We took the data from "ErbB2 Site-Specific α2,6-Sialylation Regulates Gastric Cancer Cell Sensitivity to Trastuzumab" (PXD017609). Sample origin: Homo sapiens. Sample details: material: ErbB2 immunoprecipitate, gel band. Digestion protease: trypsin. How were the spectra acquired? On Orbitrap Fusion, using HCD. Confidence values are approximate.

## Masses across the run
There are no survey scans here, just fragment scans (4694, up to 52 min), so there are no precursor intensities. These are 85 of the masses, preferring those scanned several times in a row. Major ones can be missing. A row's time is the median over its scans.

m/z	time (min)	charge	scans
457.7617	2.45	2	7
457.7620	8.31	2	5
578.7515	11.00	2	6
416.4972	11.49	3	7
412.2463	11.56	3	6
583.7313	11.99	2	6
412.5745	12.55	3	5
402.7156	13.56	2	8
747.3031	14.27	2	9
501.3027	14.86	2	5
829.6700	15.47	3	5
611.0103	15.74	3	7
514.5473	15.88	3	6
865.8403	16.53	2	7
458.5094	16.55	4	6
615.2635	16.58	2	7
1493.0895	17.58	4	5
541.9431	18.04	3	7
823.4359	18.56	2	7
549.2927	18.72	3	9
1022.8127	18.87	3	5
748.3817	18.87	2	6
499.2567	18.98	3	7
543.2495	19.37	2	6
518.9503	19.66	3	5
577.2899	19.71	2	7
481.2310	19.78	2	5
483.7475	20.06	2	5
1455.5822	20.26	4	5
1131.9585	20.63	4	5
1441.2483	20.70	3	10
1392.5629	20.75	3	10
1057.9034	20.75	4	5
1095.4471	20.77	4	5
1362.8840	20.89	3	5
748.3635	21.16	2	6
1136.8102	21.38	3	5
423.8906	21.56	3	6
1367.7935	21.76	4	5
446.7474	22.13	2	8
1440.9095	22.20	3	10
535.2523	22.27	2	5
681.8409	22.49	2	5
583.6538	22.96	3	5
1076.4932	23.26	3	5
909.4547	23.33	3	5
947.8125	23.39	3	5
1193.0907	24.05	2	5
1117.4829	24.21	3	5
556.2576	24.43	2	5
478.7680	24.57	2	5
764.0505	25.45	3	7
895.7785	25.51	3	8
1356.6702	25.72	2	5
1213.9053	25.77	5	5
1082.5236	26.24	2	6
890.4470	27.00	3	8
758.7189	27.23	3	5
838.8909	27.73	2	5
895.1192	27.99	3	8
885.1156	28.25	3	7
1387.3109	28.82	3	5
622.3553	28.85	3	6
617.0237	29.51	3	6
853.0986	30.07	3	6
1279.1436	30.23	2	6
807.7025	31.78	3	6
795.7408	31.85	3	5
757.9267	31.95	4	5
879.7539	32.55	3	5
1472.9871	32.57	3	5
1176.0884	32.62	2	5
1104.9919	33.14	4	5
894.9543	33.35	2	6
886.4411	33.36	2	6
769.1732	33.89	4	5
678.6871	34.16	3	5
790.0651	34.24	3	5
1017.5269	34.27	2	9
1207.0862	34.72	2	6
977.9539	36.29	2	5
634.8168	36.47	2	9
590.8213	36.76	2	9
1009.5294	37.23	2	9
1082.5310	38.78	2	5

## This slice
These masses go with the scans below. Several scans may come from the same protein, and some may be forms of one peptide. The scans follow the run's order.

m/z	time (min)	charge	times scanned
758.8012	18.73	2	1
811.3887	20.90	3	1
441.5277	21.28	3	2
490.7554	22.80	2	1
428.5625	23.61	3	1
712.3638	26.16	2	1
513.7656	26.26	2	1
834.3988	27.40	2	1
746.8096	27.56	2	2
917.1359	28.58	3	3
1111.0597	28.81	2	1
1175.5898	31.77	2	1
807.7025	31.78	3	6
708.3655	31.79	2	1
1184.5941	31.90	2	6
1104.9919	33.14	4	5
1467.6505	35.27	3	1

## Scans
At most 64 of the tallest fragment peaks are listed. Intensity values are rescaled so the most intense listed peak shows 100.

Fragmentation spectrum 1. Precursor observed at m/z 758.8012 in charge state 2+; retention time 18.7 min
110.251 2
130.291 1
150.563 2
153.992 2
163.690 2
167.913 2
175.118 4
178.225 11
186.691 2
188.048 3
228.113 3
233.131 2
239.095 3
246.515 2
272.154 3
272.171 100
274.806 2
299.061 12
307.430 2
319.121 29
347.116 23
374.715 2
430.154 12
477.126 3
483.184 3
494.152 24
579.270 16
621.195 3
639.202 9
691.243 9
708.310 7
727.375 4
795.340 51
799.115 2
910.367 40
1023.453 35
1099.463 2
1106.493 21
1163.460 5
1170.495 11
Matched peaks: 175.118 [y1] | 272.171 [y2] | 579.270 [y4] | 708.310 [y5] | 795.340 [y6] | 910.367 [y7] | 1023.453 [y8] | 1170.495 [y9] | 347.116 [b2] | 494.152 [b3] | 1106.493 [y9-CH4SO] | 430.154 [b3-CH4SO] | 319.121 [a2]
Rank 1: C[+57.0215]WM[+15.9949]IDSEC[+47.9847]RPR [high]

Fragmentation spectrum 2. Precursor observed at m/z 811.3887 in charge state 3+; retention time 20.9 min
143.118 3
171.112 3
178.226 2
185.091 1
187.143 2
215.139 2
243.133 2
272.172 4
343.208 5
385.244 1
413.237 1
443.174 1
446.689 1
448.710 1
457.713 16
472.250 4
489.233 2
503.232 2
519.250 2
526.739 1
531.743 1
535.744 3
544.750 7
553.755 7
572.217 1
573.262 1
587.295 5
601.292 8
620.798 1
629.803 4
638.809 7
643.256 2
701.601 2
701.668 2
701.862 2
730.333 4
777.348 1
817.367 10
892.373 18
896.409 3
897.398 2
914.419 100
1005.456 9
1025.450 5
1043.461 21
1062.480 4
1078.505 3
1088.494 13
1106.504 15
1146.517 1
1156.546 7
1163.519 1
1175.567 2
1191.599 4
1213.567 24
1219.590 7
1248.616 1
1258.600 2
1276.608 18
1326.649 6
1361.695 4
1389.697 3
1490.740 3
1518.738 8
Matched peaks: 272.172 [y2] | 343.208 [y3] | 472.250 [y4] | 601.292 [y5] | 730.333 [y6] | 817.367 [y7] | 914.419 [y8] | 457.713 [y8^2] | 1043.461 [y9] | 1156.546 [y10] | 1213.567 [y11] | 1326.649 [y12] | 519.250 [b5] | 777.348 [b9] | 892.373 [b10] | 446.689 [b10^2] | 1005.456 [b11] | 503.232 [b11^2] | 1106.504 [b12] | 553.755 [b12^2] | 1219.590 [b13] | 1276.608 [b14] | 638.809 [b14^2] | 1389.697 [b15] | 1518.738 [b16] | 896.409 [y8-H2O] | 897.398 [y8-NH3] | 448.710 [y8-H2O^2] | 1025.450 [y9-H2O] | 1088.494 [b12-H2O] | 544.750 [b12-H2O^2] | 1258.600 [b14-H2O] | 629.803 [b14-H2O^2] | 1078.505 [a12] | 1191.599 [a13] | 1248.616 [a14] | 1361.695 [a15] | 1490.740 [a16] | 143.118 [internal LG-CO] | 171.112 [internal LG] | 185.091 [internal PS] | 187.143 [internal LT-CO] | 215.139 [internal LT] | 243.133 [internal LE] | 385.244 [internal LTLG] | 413.237 [internal LGLE] | 443.174 [internal EPSE] | 572.217 [internal PSEEE] | 643.256 [internal PSEEEA]
Rank 1: SSSTRSGGGDLTLGLEPSEEEAPR [very high]

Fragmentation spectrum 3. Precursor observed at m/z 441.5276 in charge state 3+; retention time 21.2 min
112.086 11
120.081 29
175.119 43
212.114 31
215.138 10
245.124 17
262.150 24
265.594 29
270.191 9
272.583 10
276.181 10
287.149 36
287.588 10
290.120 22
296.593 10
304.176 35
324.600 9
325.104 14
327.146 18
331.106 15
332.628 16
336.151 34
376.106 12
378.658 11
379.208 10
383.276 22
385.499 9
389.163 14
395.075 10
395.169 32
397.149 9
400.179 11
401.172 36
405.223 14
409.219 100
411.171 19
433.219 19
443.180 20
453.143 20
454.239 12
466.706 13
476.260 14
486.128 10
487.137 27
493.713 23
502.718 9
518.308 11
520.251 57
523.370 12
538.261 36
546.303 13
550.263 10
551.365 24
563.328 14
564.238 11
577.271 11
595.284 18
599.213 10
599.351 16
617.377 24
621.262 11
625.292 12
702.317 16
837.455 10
Matched peaks: 175.119 [y1] | 262.150 [y2] | 409.219 [y3] | 538.261 [y4] | 625.292 [y5] | 304.176 [b2] | 486.128 [b3] | 599.213 [b4] | 245.124 [y2-NH3] | 520.251 [y4-H2O] | 287.149 [b2-NH3] | 276.181 [a2] | 112.086 [imm. R-NH3] | 120.081 [imm. F]
Rank 1: FRELVSEFSR + an iron(III) ion in place of three protons (+52.911 Da) (site open) [high]

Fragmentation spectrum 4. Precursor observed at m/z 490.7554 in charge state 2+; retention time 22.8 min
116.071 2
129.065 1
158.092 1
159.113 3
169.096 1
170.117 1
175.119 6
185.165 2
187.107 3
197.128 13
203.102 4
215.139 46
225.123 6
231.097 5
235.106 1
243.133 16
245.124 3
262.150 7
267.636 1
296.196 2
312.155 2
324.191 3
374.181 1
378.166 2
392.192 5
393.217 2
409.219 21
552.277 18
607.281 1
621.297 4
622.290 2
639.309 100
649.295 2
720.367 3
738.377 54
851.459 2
Relative to scan 3, this peptide measures about 342.06 Da lighter. The peaks in common include scan 3's y1, y2 and y3.
Matched peaks: 175.119 [y1] | 262.150 [y2] | 409.219 [y3] | 552.277 [y4] | 639.309 [y5] | 738.377 [y6] | 851.459 [y7] | 243.133 [b2] | 158.092 [y1-NH3] | 245.124 [y2-NH3] | 392.192 [y3-NH3] | 267.636 [y4-H2O^2] | 621.297 [y5-H2O] | 720.367 [y6-H2O] | 225.123 [b2-H2O] | 324.191 [b3-H2O] | 215.139 [a2] | 159.113 [internal VS-CO] | 169.096 [internal VS-H2O] | 187.107 [internal VS] | 203.102 [internal SE[+14.0157]-CO] | 231.097 [internal SE[+14.0157]] | 235.106 [internal FS] | 378.166 [internal SE[+14.0157]F]
Rank 1: ELVSE[+14.0157]FSR [high]

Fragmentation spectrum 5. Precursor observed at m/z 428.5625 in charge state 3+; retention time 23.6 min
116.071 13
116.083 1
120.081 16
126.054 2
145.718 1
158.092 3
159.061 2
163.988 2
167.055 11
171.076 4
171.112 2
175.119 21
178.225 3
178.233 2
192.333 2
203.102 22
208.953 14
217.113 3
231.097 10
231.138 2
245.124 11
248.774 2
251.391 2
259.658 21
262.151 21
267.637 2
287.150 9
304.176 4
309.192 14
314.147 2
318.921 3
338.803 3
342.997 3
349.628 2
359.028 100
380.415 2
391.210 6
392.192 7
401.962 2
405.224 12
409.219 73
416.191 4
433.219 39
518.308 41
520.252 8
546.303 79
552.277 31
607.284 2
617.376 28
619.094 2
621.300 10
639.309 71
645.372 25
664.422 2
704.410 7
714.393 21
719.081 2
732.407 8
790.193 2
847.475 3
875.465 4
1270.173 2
Relative to scan 4, this peptide measures about 303.17 Da heavier. Recurring here: that scan's y1, y2, y3, y4 and y5. Shifted by that mass: scan 4's b2 to 546.303 (b4 here).
Matched peaks: 175.119 [y1] | 262.151 [y2] | 409.219 [y3] | 552.277 [y4] | 639.309 [y5] | 304.176 [b2] | 433.219 [b3] | 217.113 [b3^2] | 546.303 [b4] | 645.372 [b5] | 732.407 [b6] | 875.465 [b7] | 158.092 [y1-NH3] | 245.124 [y2-NH3] | 391.210 [y3-H2O] | 392.192 [y3-NH3] | 267.637 [y4-H2O^2] | 621.300 [y5-H2O] | 287.150 [b2-NH3] | 416.191 [b3-NH3] | 714.393 [b6-H2O] | 405.224 [a3] | 518.308 [a4] | 617.376 [a5] | 704.410 [a6] | 203.102 [internal SE[+14.0157]-CO] | 231.097 [internal SE[+14.0157]] | 120.081 [imm. F]
Rank 1: FRELVSE[+14.0157]FSR [high]

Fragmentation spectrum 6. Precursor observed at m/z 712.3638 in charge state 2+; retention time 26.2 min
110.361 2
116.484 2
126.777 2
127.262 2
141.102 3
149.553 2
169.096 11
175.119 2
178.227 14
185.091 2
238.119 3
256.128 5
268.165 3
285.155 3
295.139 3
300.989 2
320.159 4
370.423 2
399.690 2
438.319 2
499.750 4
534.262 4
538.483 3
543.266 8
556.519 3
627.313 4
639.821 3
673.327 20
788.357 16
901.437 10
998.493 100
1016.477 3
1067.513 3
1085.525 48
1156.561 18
Matched peaks: 175.119 [y1] | 673.327 [y5] | 788.357 [y6] | 901.437 [y7] | 998.493 [y8] | 499.750 [y8^2] | 1085.525 [y9] | 543.266 [y9^2] | 1156.561 [y10] | 627.313 [y11^2] | 268.165 [b3] | 1067.513 [y9-H2O] | 534.262 [y9-H2O^2] | 141.102 [internal PA-CO] | 169.096 [internal PA] | 185.091 [internal SP] | 238.119 [internal PAS-H2O] | 256.128 [internal PAS]
Rank 1: LGPASPLDSTFYR [very high]

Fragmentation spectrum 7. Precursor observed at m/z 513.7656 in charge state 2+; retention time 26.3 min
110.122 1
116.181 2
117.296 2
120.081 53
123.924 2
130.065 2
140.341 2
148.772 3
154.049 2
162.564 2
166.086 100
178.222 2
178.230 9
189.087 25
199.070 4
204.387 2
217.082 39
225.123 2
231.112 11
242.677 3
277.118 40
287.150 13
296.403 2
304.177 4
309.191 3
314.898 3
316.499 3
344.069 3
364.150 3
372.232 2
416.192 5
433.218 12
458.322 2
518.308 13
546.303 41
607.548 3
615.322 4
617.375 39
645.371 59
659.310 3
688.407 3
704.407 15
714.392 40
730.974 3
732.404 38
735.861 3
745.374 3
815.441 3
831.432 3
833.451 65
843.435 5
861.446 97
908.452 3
Against scan 5, this peptide measures about 257.15 Da lighter. Recurring here: that scan's b2, b3, b4, b5 and b6.
Matched peaks: 166.086 [y1] | 304.177 [b2] | 433.218 [b3] | 546.303 [b4] | 645.371 [b5] | 732.404 [b6] | 861.446 [b7] | 277.118 [y2-H2O] | 364.150 [y3-H2O] | 287.150 [b2-NH3] | 416.192 [b3-NH3] | 714.392 [b6-H2O] | 843.435 [b7-H2O] | 518.308 [a4] | 617.375 [a5] | 704.407 [a6] | 833.451 [a7] | 189.087 [internal SE-CO] | 199.070 [internal SE-H2O] | 217.082 [internal SE] | 120.081 [imm. F]
Rank 1: FRELVSEF [very high]

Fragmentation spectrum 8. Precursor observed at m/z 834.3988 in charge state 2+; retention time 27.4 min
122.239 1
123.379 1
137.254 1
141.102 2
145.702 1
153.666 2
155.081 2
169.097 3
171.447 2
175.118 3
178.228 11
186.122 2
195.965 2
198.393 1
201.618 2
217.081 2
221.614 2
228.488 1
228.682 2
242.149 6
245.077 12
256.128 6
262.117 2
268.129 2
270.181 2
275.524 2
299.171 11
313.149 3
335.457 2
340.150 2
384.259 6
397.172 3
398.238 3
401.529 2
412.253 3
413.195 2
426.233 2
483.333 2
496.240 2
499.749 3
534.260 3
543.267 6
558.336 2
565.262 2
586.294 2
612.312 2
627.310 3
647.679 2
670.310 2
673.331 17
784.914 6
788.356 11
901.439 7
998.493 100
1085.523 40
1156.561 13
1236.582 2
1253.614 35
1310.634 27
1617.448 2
Relative to scan 6, this peptide measures about 244.07 Da heavier. Shared peaks include that scan's y6, y7, y8, y8^2, y9, y9^2, y10 and y11^2.
Matched peaks: 175.118 [y1] | 586.294 [y4] | 673.331 [y5] | 788.356 [y6] | 901.439 [y7] | 998.493 [y8] | 499.749 [y8^2] | 1085.523 [y9] | 543.267 [y9^2] | 1156.561 [y10] | 1253.614 [y11] | 627.310 [y11^2] | 1310.634 [y12] | 245.077 [b2] | 534.260 [y9-H2O^2] | 1236.582 [y11-NH3] | 340.150 [b3-H2O] | 397.172 [b4-H2O] | 565.262 [b6-H2O] | 217.081 [a2] | 141.102 [internal PA-CO] | 155.081 [internal GP] | 169.097 [internal PA] | 256.128 [internal PAS] | 313.149 [internal GPAS]
Rank 1: EDLGPASPLDSTFYR [very high]

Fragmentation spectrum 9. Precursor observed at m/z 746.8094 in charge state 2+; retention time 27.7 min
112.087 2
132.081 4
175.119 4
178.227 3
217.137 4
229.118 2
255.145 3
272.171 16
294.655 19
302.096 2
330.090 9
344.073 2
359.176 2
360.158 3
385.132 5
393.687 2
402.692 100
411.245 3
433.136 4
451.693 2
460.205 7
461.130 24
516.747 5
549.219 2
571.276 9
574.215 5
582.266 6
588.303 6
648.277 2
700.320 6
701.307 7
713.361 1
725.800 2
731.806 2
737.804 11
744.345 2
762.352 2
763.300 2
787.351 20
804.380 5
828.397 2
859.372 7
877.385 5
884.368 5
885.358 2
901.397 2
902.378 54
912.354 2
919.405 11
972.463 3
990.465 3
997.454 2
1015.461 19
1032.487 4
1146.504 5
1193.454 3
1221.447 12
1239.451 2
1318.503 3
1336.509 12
Matched peaks: 175.119 [y1] | 272.171 [y2] | 588.303 [y4] | 359.176 [y5^2] | 804.380 [y6] | 402.692 [y6^2] | 919.405 [y7] | 460.205 [y7^2] | 1032.487 [y8] | 516.747 [y8^2] | 582.266 [y9^2] | 330.090 [b2] | 461.130 [b3] | 574.215 [b4] | 1221.447 [b9] | 1318.503 [b10] | 255.145 [y2-NH3] | 411.245 [y3-NH3] | 571.276 [y4-NH3] | 700.320 [y5-NH3] | 787.351 [y6-NH3] | 393.687 [y6-H2O^2] | 901.397 [y7-H2O] | 902.378 [y7-NH3] | 451.693 [y7-NH3^2] | 1015.461 [y8-NH3] | 1146.504 [y9-NH3] | 302.096 [a2] | 433.136 [a3] | 1193.454 [a9] | 737.804 [precursor-H2O^2] | 229.118 [internal ID] | 360.158 [internal MID] | 112.087 [imm. R-NH3]
Rank 1: C[+39.9949]WMIDSEC[+57.0215]RPR [moderate]

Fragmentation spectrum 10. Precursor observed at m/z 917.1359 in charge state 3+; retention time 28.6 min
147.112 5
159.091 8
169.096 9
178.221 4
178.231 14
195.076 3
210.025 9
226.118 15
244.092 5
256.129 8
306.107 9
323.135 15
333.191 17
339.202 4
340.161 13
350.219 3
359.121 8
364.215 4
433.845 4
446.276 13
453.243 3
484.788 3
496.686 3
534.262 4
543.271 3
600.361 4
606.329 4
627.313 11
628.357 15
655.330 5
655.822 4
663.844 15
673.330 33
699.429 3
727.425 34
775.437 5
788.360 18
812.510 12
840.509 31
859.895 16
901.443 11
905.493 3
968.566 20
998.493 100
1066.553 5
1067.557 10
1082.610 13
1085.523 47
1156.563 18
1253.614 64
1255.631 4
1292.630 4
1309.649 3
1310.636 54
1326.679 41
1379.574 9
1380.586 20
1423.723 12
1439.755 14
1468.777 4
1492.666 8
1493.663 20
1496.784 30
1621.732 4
Compared with scan 8, this peptide measures about 1081.60 Da heavier. Recurring here: scan 8's y7, y8, y9, y9^2, y10, y11, y11^2 and y12. Shifted by that mass: scan 8's b2 to 1326.679 (b11 here).
Matched peaks: 673.330 [y5] | 788.360 [y6] | 901.443 [y7] | 998.493 [y8] | 1085.523 [y9] | 543.271 [y9^2] | 1156.563 [y10] | 1253.614 [y11] | 627.313 [y11^2] | 1310.636 [y12] | 655.822 [y12^2] | 1423.723 [y13] | 226.118 [b2] | 628.357 [b5] | 727.425 [b6] | 364.215 [b6^2] | 840.509 [b7] | 968.566 [b8] | 484.788 [b8^2] | 1082.610 [b9] | 606.329 [b10^2] | 1326.679 [b11] | 663.844 [b11^2] | 1439.755 [b12] | 1496.784 [b13] | 534.262 [y9-H2O^2] | 1292.630 [y12-H2O] | 1309.649 [b11-NH3] | 600.361 [a5] | 699.429 [a6] | 812.510 [a7] | 169.096 [internal PA] | 244.092 [internal NE] | 256.129 [internal PAS] | 339.202 [internal LGPA] | 359.121 [internal NED]
Rank 1: PQRFVVIQNEDLGPASPLDSTFYR [very high]

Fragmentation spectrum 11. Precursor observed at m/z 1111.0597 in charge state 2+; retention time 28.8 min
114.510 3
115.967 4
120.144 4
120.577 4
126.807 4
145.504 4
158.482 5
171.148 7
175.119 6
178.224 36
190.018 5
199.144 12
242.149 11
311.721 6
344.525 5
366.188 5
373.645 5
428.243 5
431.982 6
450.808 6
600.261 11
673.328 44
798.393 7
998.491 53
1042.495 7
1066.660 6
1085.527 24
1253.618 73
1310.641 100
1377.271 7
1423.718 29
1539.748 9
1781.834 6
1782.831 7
Against scan 10, this peptide measures about 528.28 Da lighter. The peaks in common include that scan's y5, y8, y9, y11, y12 and y13. Shifted by that mass: that scan's b6 to 199.144 (b2 here), b11 to 798.393 (b7 here).
Matched peaks: 175.119 [y1] | 673.328 [y5] | 998.491 [y8] | 1085.527 [y9] | 1253.618 [y11] | 1310.641 [y12] | 1423.718 [y13] | 1781.834 [y16] | 199.144 [b2] | 798.393 [b7] | 171.148 [a2] | 242.149 [internal IQ] | 1782.831 [y16 13C]
Rank 1: VVIQNEDLGPASPLDSTFYR [high]

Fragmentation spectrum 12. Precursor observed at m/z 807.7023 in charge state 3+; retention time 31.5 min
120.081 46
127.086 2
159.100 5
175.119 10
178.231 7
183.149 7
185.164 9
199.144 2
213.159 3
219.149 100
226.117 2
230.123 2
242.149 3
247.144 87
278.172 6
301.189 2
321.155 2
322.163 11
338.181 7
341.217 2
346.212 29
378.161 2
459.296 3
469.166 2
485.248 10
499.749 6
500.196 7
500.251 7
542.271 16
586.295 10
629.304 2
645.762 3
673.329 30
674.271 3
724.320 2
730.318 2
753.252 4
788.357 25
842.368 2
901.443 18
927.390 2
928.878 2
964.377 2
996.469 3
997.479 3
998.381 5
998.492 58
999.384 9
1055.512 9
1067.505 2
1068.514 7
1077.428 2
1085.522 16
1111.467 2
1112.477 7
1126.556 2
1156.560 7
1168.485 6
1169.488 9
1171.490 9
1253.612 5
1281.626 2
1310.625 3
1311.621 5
Against scan 11, this peptide measures about 199.98 Da heavier. Shared peaks include scan 11's y1, y5, y8, y9, y11 and y12. Moved by the same mass: scan 11's b7 to 998.381 (b8 here).
Matched peaks: 175.119 [y1] | 338.181 [y2] | 485.248 [y3] | 586.295 [y4] | 673.329 [y5] | 788.357 [y6] | 901.443 [y7] | 998.492 [y8] | 499.749 [y8^2] | 1085.522 [y9] | 1156.560 [y10] | 1253.612 [y11] | 1310.625 [y12] | 247.144 [b2] | 346.212 [b3] | 459.296 [b4] | 998.381 [b8] | 1111.467 [b9] | 1168.485 [b10] | 321.155 [y2-NH3] | 1067.505 [y9-H2O] | 219.149 [a2] | 185.164 [internal VI-CO] | 199.144 [internal VV] | 213.159 [internal VI] | 226.117 [internal GPA] | 242.149 [internal IQ] | 341.217 [internal VIQ] | 120.081 [imm. F] | 500.251 [y8^2 13C]
Rank 1: FVVIQNEDLGPASPLDSTFYR plus an iron(III) ion in place of three protons (+52.911 Da), site not determined [high]

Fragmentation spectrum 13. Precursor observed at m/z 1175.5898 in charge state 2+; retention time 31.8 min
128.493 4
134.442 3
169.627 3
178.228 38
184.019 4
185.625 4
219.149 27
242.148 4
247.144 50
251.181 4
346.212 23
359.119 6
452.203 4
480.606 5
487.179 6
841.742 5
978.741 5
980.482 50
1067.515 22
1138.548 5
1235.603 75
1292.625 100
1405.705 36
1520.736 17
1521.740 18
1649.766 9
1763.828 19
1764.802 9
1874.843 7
Matched peaks: 980.482 [y8] | 1067.515 [y9] | 1138.548 [y10] | 1235.603 [y11] | 1292.625 [y12] | 1405.705 [y13] | 1520.736 [y14] | 1649.766 [y15] | 1763.828 [y16] | 247.144 [b2] | 346.212 [b3] | 1874.843 [y17-NH3] | 219.149 [a2] | 242.148 [internal IQ] | 359.119 [internal NED] | 487.179 [internal QNED] | 1521.740 [y14 13C]
Rank 1: FVVIQNEDLGPASPLDST[-18.0106]FYR [very low]; or FVVIQNEDLGPASPLD[-18.0106]STFYR [very low]; or FVVIQNEDLGPASPLDS[-18.0106]TFYR [very low]
These differ only in where the modification sits.

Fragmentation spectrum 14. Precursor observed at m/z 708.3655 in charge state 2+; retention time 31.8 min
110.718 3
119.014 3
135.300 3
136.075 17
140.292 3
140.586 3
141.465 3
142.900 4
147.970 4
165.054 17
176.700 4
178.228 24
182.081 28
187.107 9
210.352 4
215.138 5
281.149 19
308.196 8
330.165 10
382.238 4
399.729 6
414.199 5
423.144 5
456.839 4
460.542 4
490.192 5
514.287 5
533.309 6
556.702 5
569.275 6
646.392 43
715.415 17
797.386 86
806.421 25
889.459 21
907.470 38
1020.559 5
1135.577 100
Matched peaks: 182.081 [y1] | 281.149 [y2] | 533.309 [b5] | 646.392 [b6] | 806.421 [b7] | 907.470 [b8] | 1020.559 [b9] | 1135.577 [b10] | 889.459 [b8-H2O] | 215.138 [internal TI] | 308.196 [internal PPI] | 330.165 [internal TID] | 490.192 [internal C[+57.0215]TID] | 569.275 [internal PPIC[+57.0215]T] | 136.075 [imm. Y]
Rank 1: LPQPPIC[+57.0215]TIDVY [very high]

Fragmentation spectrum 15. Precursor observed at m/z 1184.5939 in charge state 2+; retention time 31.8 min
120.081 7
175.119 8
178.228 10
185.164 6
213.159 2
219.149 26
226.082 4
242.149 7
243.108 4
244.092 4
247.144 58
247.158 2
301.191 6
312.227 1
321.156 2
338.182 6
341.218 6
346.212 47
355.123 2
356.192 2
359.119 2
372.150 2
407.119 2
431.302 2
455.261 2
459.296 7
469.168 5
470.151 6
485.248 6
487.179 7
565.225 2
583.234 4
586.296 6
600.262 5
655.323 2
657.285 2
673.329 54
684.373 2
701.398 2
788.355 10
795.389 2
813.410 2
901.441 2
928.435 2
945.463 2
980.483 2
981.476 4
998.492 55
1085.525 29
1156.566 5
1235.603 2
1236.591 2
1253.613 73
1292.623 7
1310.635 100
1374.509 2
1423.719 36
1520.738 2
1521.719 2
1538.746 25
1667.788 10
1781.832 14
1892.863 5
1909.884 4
Against scan 12, this peptide measures about 52.91 Da lighter. Shared peaks include scan 12's y5, y6, y7, y8, y9, y10, y11 and y12. Shifted by that mass: scan 12's b8 to 945.463.
Matched peaks: 175.119 [y1] | 338.182 [y2] | 485.248 [y3] | 586.296 [y4] | 673.329 [y5] | 788.355 [y6] | 901.441 [y7] | 998.492 [y8] | 1085.525 [y9] | 1156.566 [y10] | 1253.613 [y11] | 1310.635 [y12] | 1423.719 [y13] | 1538.746 [y14] | 1667.788 [y15] | 1781.832 [y16] | 1909.884 [y17] | 247.144 [b2] | 346.212 [b3] | 459.296 [b4] | 701.398 [b6] | 945.463 [b8] | 321.156 [y2-NH3] | 655.323 [y5-H2O] | 980.483 [y8-H2O] | 1235.603 [y11-H2O] | 1236.591 [y11-NH3] | 1292.623 [y12-H2O] | 1520.738 [y14-H2O] | 1521.719 [y14-NH3] | 1892.863 [y17-NH3] | 684.373 [b6-NH3] | 813.410 [b7-NH3] | 928.435 [b8-NH3] | 219.149 [a2] | 431.302 [a4] | 185.164 [internal VI-CO] | 213.159 [internal VI] | 226.082 [internal NE-H2O] | 242.149 [internal IQ] | 243.108 [internal QN] | 244.092 [internal NE] | 312.227 [internal VVI] | 341.218 [internal VIQ] | 356.192 [internal IQN] | 359.119 [internal NED] | 372.150 [internal QNE] | 455.261 [internal VIQN] | 487.179 [internal QNED] | 120.081 [imm. F]
Rank 1: FVVIQNEDLGPASPLDSTFYR [very high]

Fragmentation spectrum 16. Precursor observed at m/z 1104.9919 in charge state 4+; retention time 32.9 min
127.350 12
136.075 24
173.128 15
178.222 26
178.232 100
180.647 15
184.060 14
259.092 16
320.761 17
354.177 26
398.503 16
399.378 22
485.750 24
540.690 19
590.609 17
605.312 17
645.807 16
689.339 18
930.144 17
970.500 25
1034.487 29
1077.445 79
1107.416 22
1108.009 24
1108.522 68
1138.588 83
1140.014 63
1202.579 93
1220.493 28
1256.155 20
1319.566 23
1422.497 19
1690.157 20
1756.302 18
Matched peaks: 1034.487 [y10] | 1202.579 [y12] | 1140.014 [y21^2] | 1107.416 [b10] | 1220.493 [b11] | 1319.566 [b12] | 970.500 [y10-CH4SO] | 1138.588 [y12-CH4SO] | 1108.009 [y21-CH4SO^2] | 173.128 [a2] | 354.177 [internal PQQ] | 136.075 [imm. Y]
Rank 1: SLLEDDDM[+15.9949]GDLVDAEEYLVPQQGFFC[+57.0215]PDPAPGAGGM[+15.9949]VHHR [very low]; or SLLEDDDM[+15.9949]GDLVDAEEYLVPQQGFFC[+57.0215]PDPAP[+15.9949]GAGGMVHHR [very low]
These differ only in where the modification sits.

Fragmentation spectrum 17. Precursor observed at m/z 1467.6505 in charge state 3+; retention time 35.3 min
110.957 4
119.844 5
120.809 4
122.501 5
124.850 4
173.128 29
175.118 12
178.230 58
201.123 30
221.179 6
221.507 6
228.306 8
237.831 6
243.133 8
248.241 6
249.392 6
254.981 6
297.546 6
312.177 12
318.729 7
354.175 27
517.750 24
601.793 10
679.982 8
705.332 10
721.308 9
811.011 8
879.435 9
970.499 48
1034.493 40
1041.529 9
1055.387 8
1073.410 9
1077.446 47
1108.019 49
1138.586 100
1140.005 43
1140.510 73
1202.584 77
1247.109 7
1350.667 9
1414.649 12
Matched peaks: 175.118 [y1] | 312.177 [y2] | 1034.493 [y10] | 517.750 [y10^2] | 1202.584 [y12] | 601.793 [y12^2] | 1414.649 [y14] | 1140.005 [y21^2] | 201.123 [b2] | 1041.529 [y11-CH4SO] | 1138.586 [y12-CH4SO] | 1350.667 [y14-CH4SO] | 1108.019 [y21-CH4SO^2] | 1073.410 [b10-H2O] | 173.128 [a2] | 354.175 [internal PQQ] | 705.332 [internal PQQGFF] | 1140.510 [y21^2 13C]
Rank 1: SLLEDDDMGDLVDAEEYLVPQQGFFC[+57.0215]PDPAPGAGGM[+15.9949]VHHR [very low]; or SLLEDDDMGDLVDAEEYLVPQQGFFC[+57.0215]PDPAP[+15.9949]GAGGMVHHR [very low]
These differ only in where the modification sits.

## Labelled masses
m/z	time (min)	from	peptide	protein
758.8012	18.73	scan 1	C[+57.0215]WM[+15.9949]IDSEC[+47.9847]RPR	ERBB2
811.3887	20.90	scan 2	SSSTRSGGGDLTLGLEPSEEEAPR	ERBB2
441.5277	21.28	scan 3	FRELVSEFSR + an iron(III) ion in place of three protons (+52.911 Da) (site open)	ERBB2
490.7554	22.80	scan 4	ELVSE[+14.0157]FSR	ERBB2
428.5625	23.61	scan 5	FRELVSE[+14.0157]FSR	ERBB2
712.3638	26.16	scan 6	LGPASPLDSTFYR	ERBB2
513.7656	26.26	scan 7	FRELVSEF	ERBB2
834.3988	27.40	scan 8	EDLGPASPLDSTFYR	ERBB2
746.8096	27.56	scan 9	C[+39.9949]WMIDSEC[+57.0215]RPR (uncertain)	ERBB2, if the peptide is right
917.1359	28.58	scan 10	PQRFVVIQNEDLGPASPLDSTFYR	ERBB2
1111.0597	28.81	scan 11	VVIQNEDLGPASPLDSTFYR	ERBB2
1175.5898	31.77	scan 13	FVVIQNEDLGPASPLDST[-18.0106]FYR (site uncertain)	ERBB2
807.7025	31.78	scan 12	FVVIQNEDLGPASPLDSTFYR with an iron(III) ion in place of three protons (+52.911 Da) (unlocalised)	ERBB2
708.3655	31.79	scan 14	LPQPPIC[+57.0215]TIDVY	ERBB2 (or a close relative)
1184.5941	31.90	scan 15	FVVIQNEDLGPASPLDSTFYR	ERBB2
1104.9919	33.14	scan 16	SLLEDDDM[+15.9949]GDLVDAEEYLVPQQGFFC[+57.0215]PDPAPGAGGM[+15.9949]VHHR (only a guess)	ERBB2, if the peptide is right
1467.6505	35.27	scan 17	SLLEDDDMGDLVDAEEYLVPQQGFFC[+57.0215]PDPAPGAGGM[+15.9949]VHHR (only a guess)	ERBB2, if the peptide is right

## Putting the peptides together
- Scans 1, 2, 3, 4, 5, 6, 7, 8, 10, 11, 12, 13, 14 and 15: 11 peptides of Receptor tyrosine-protein kinase erbB-2 (ERBB2, P04626). These scans cover residues 941-952, 958-978, 983-1006 and 1049-1072 of its 1255 residues. 1 of the peptides could also come from a close relative. Scans 9, 16 and 17 may belong here too.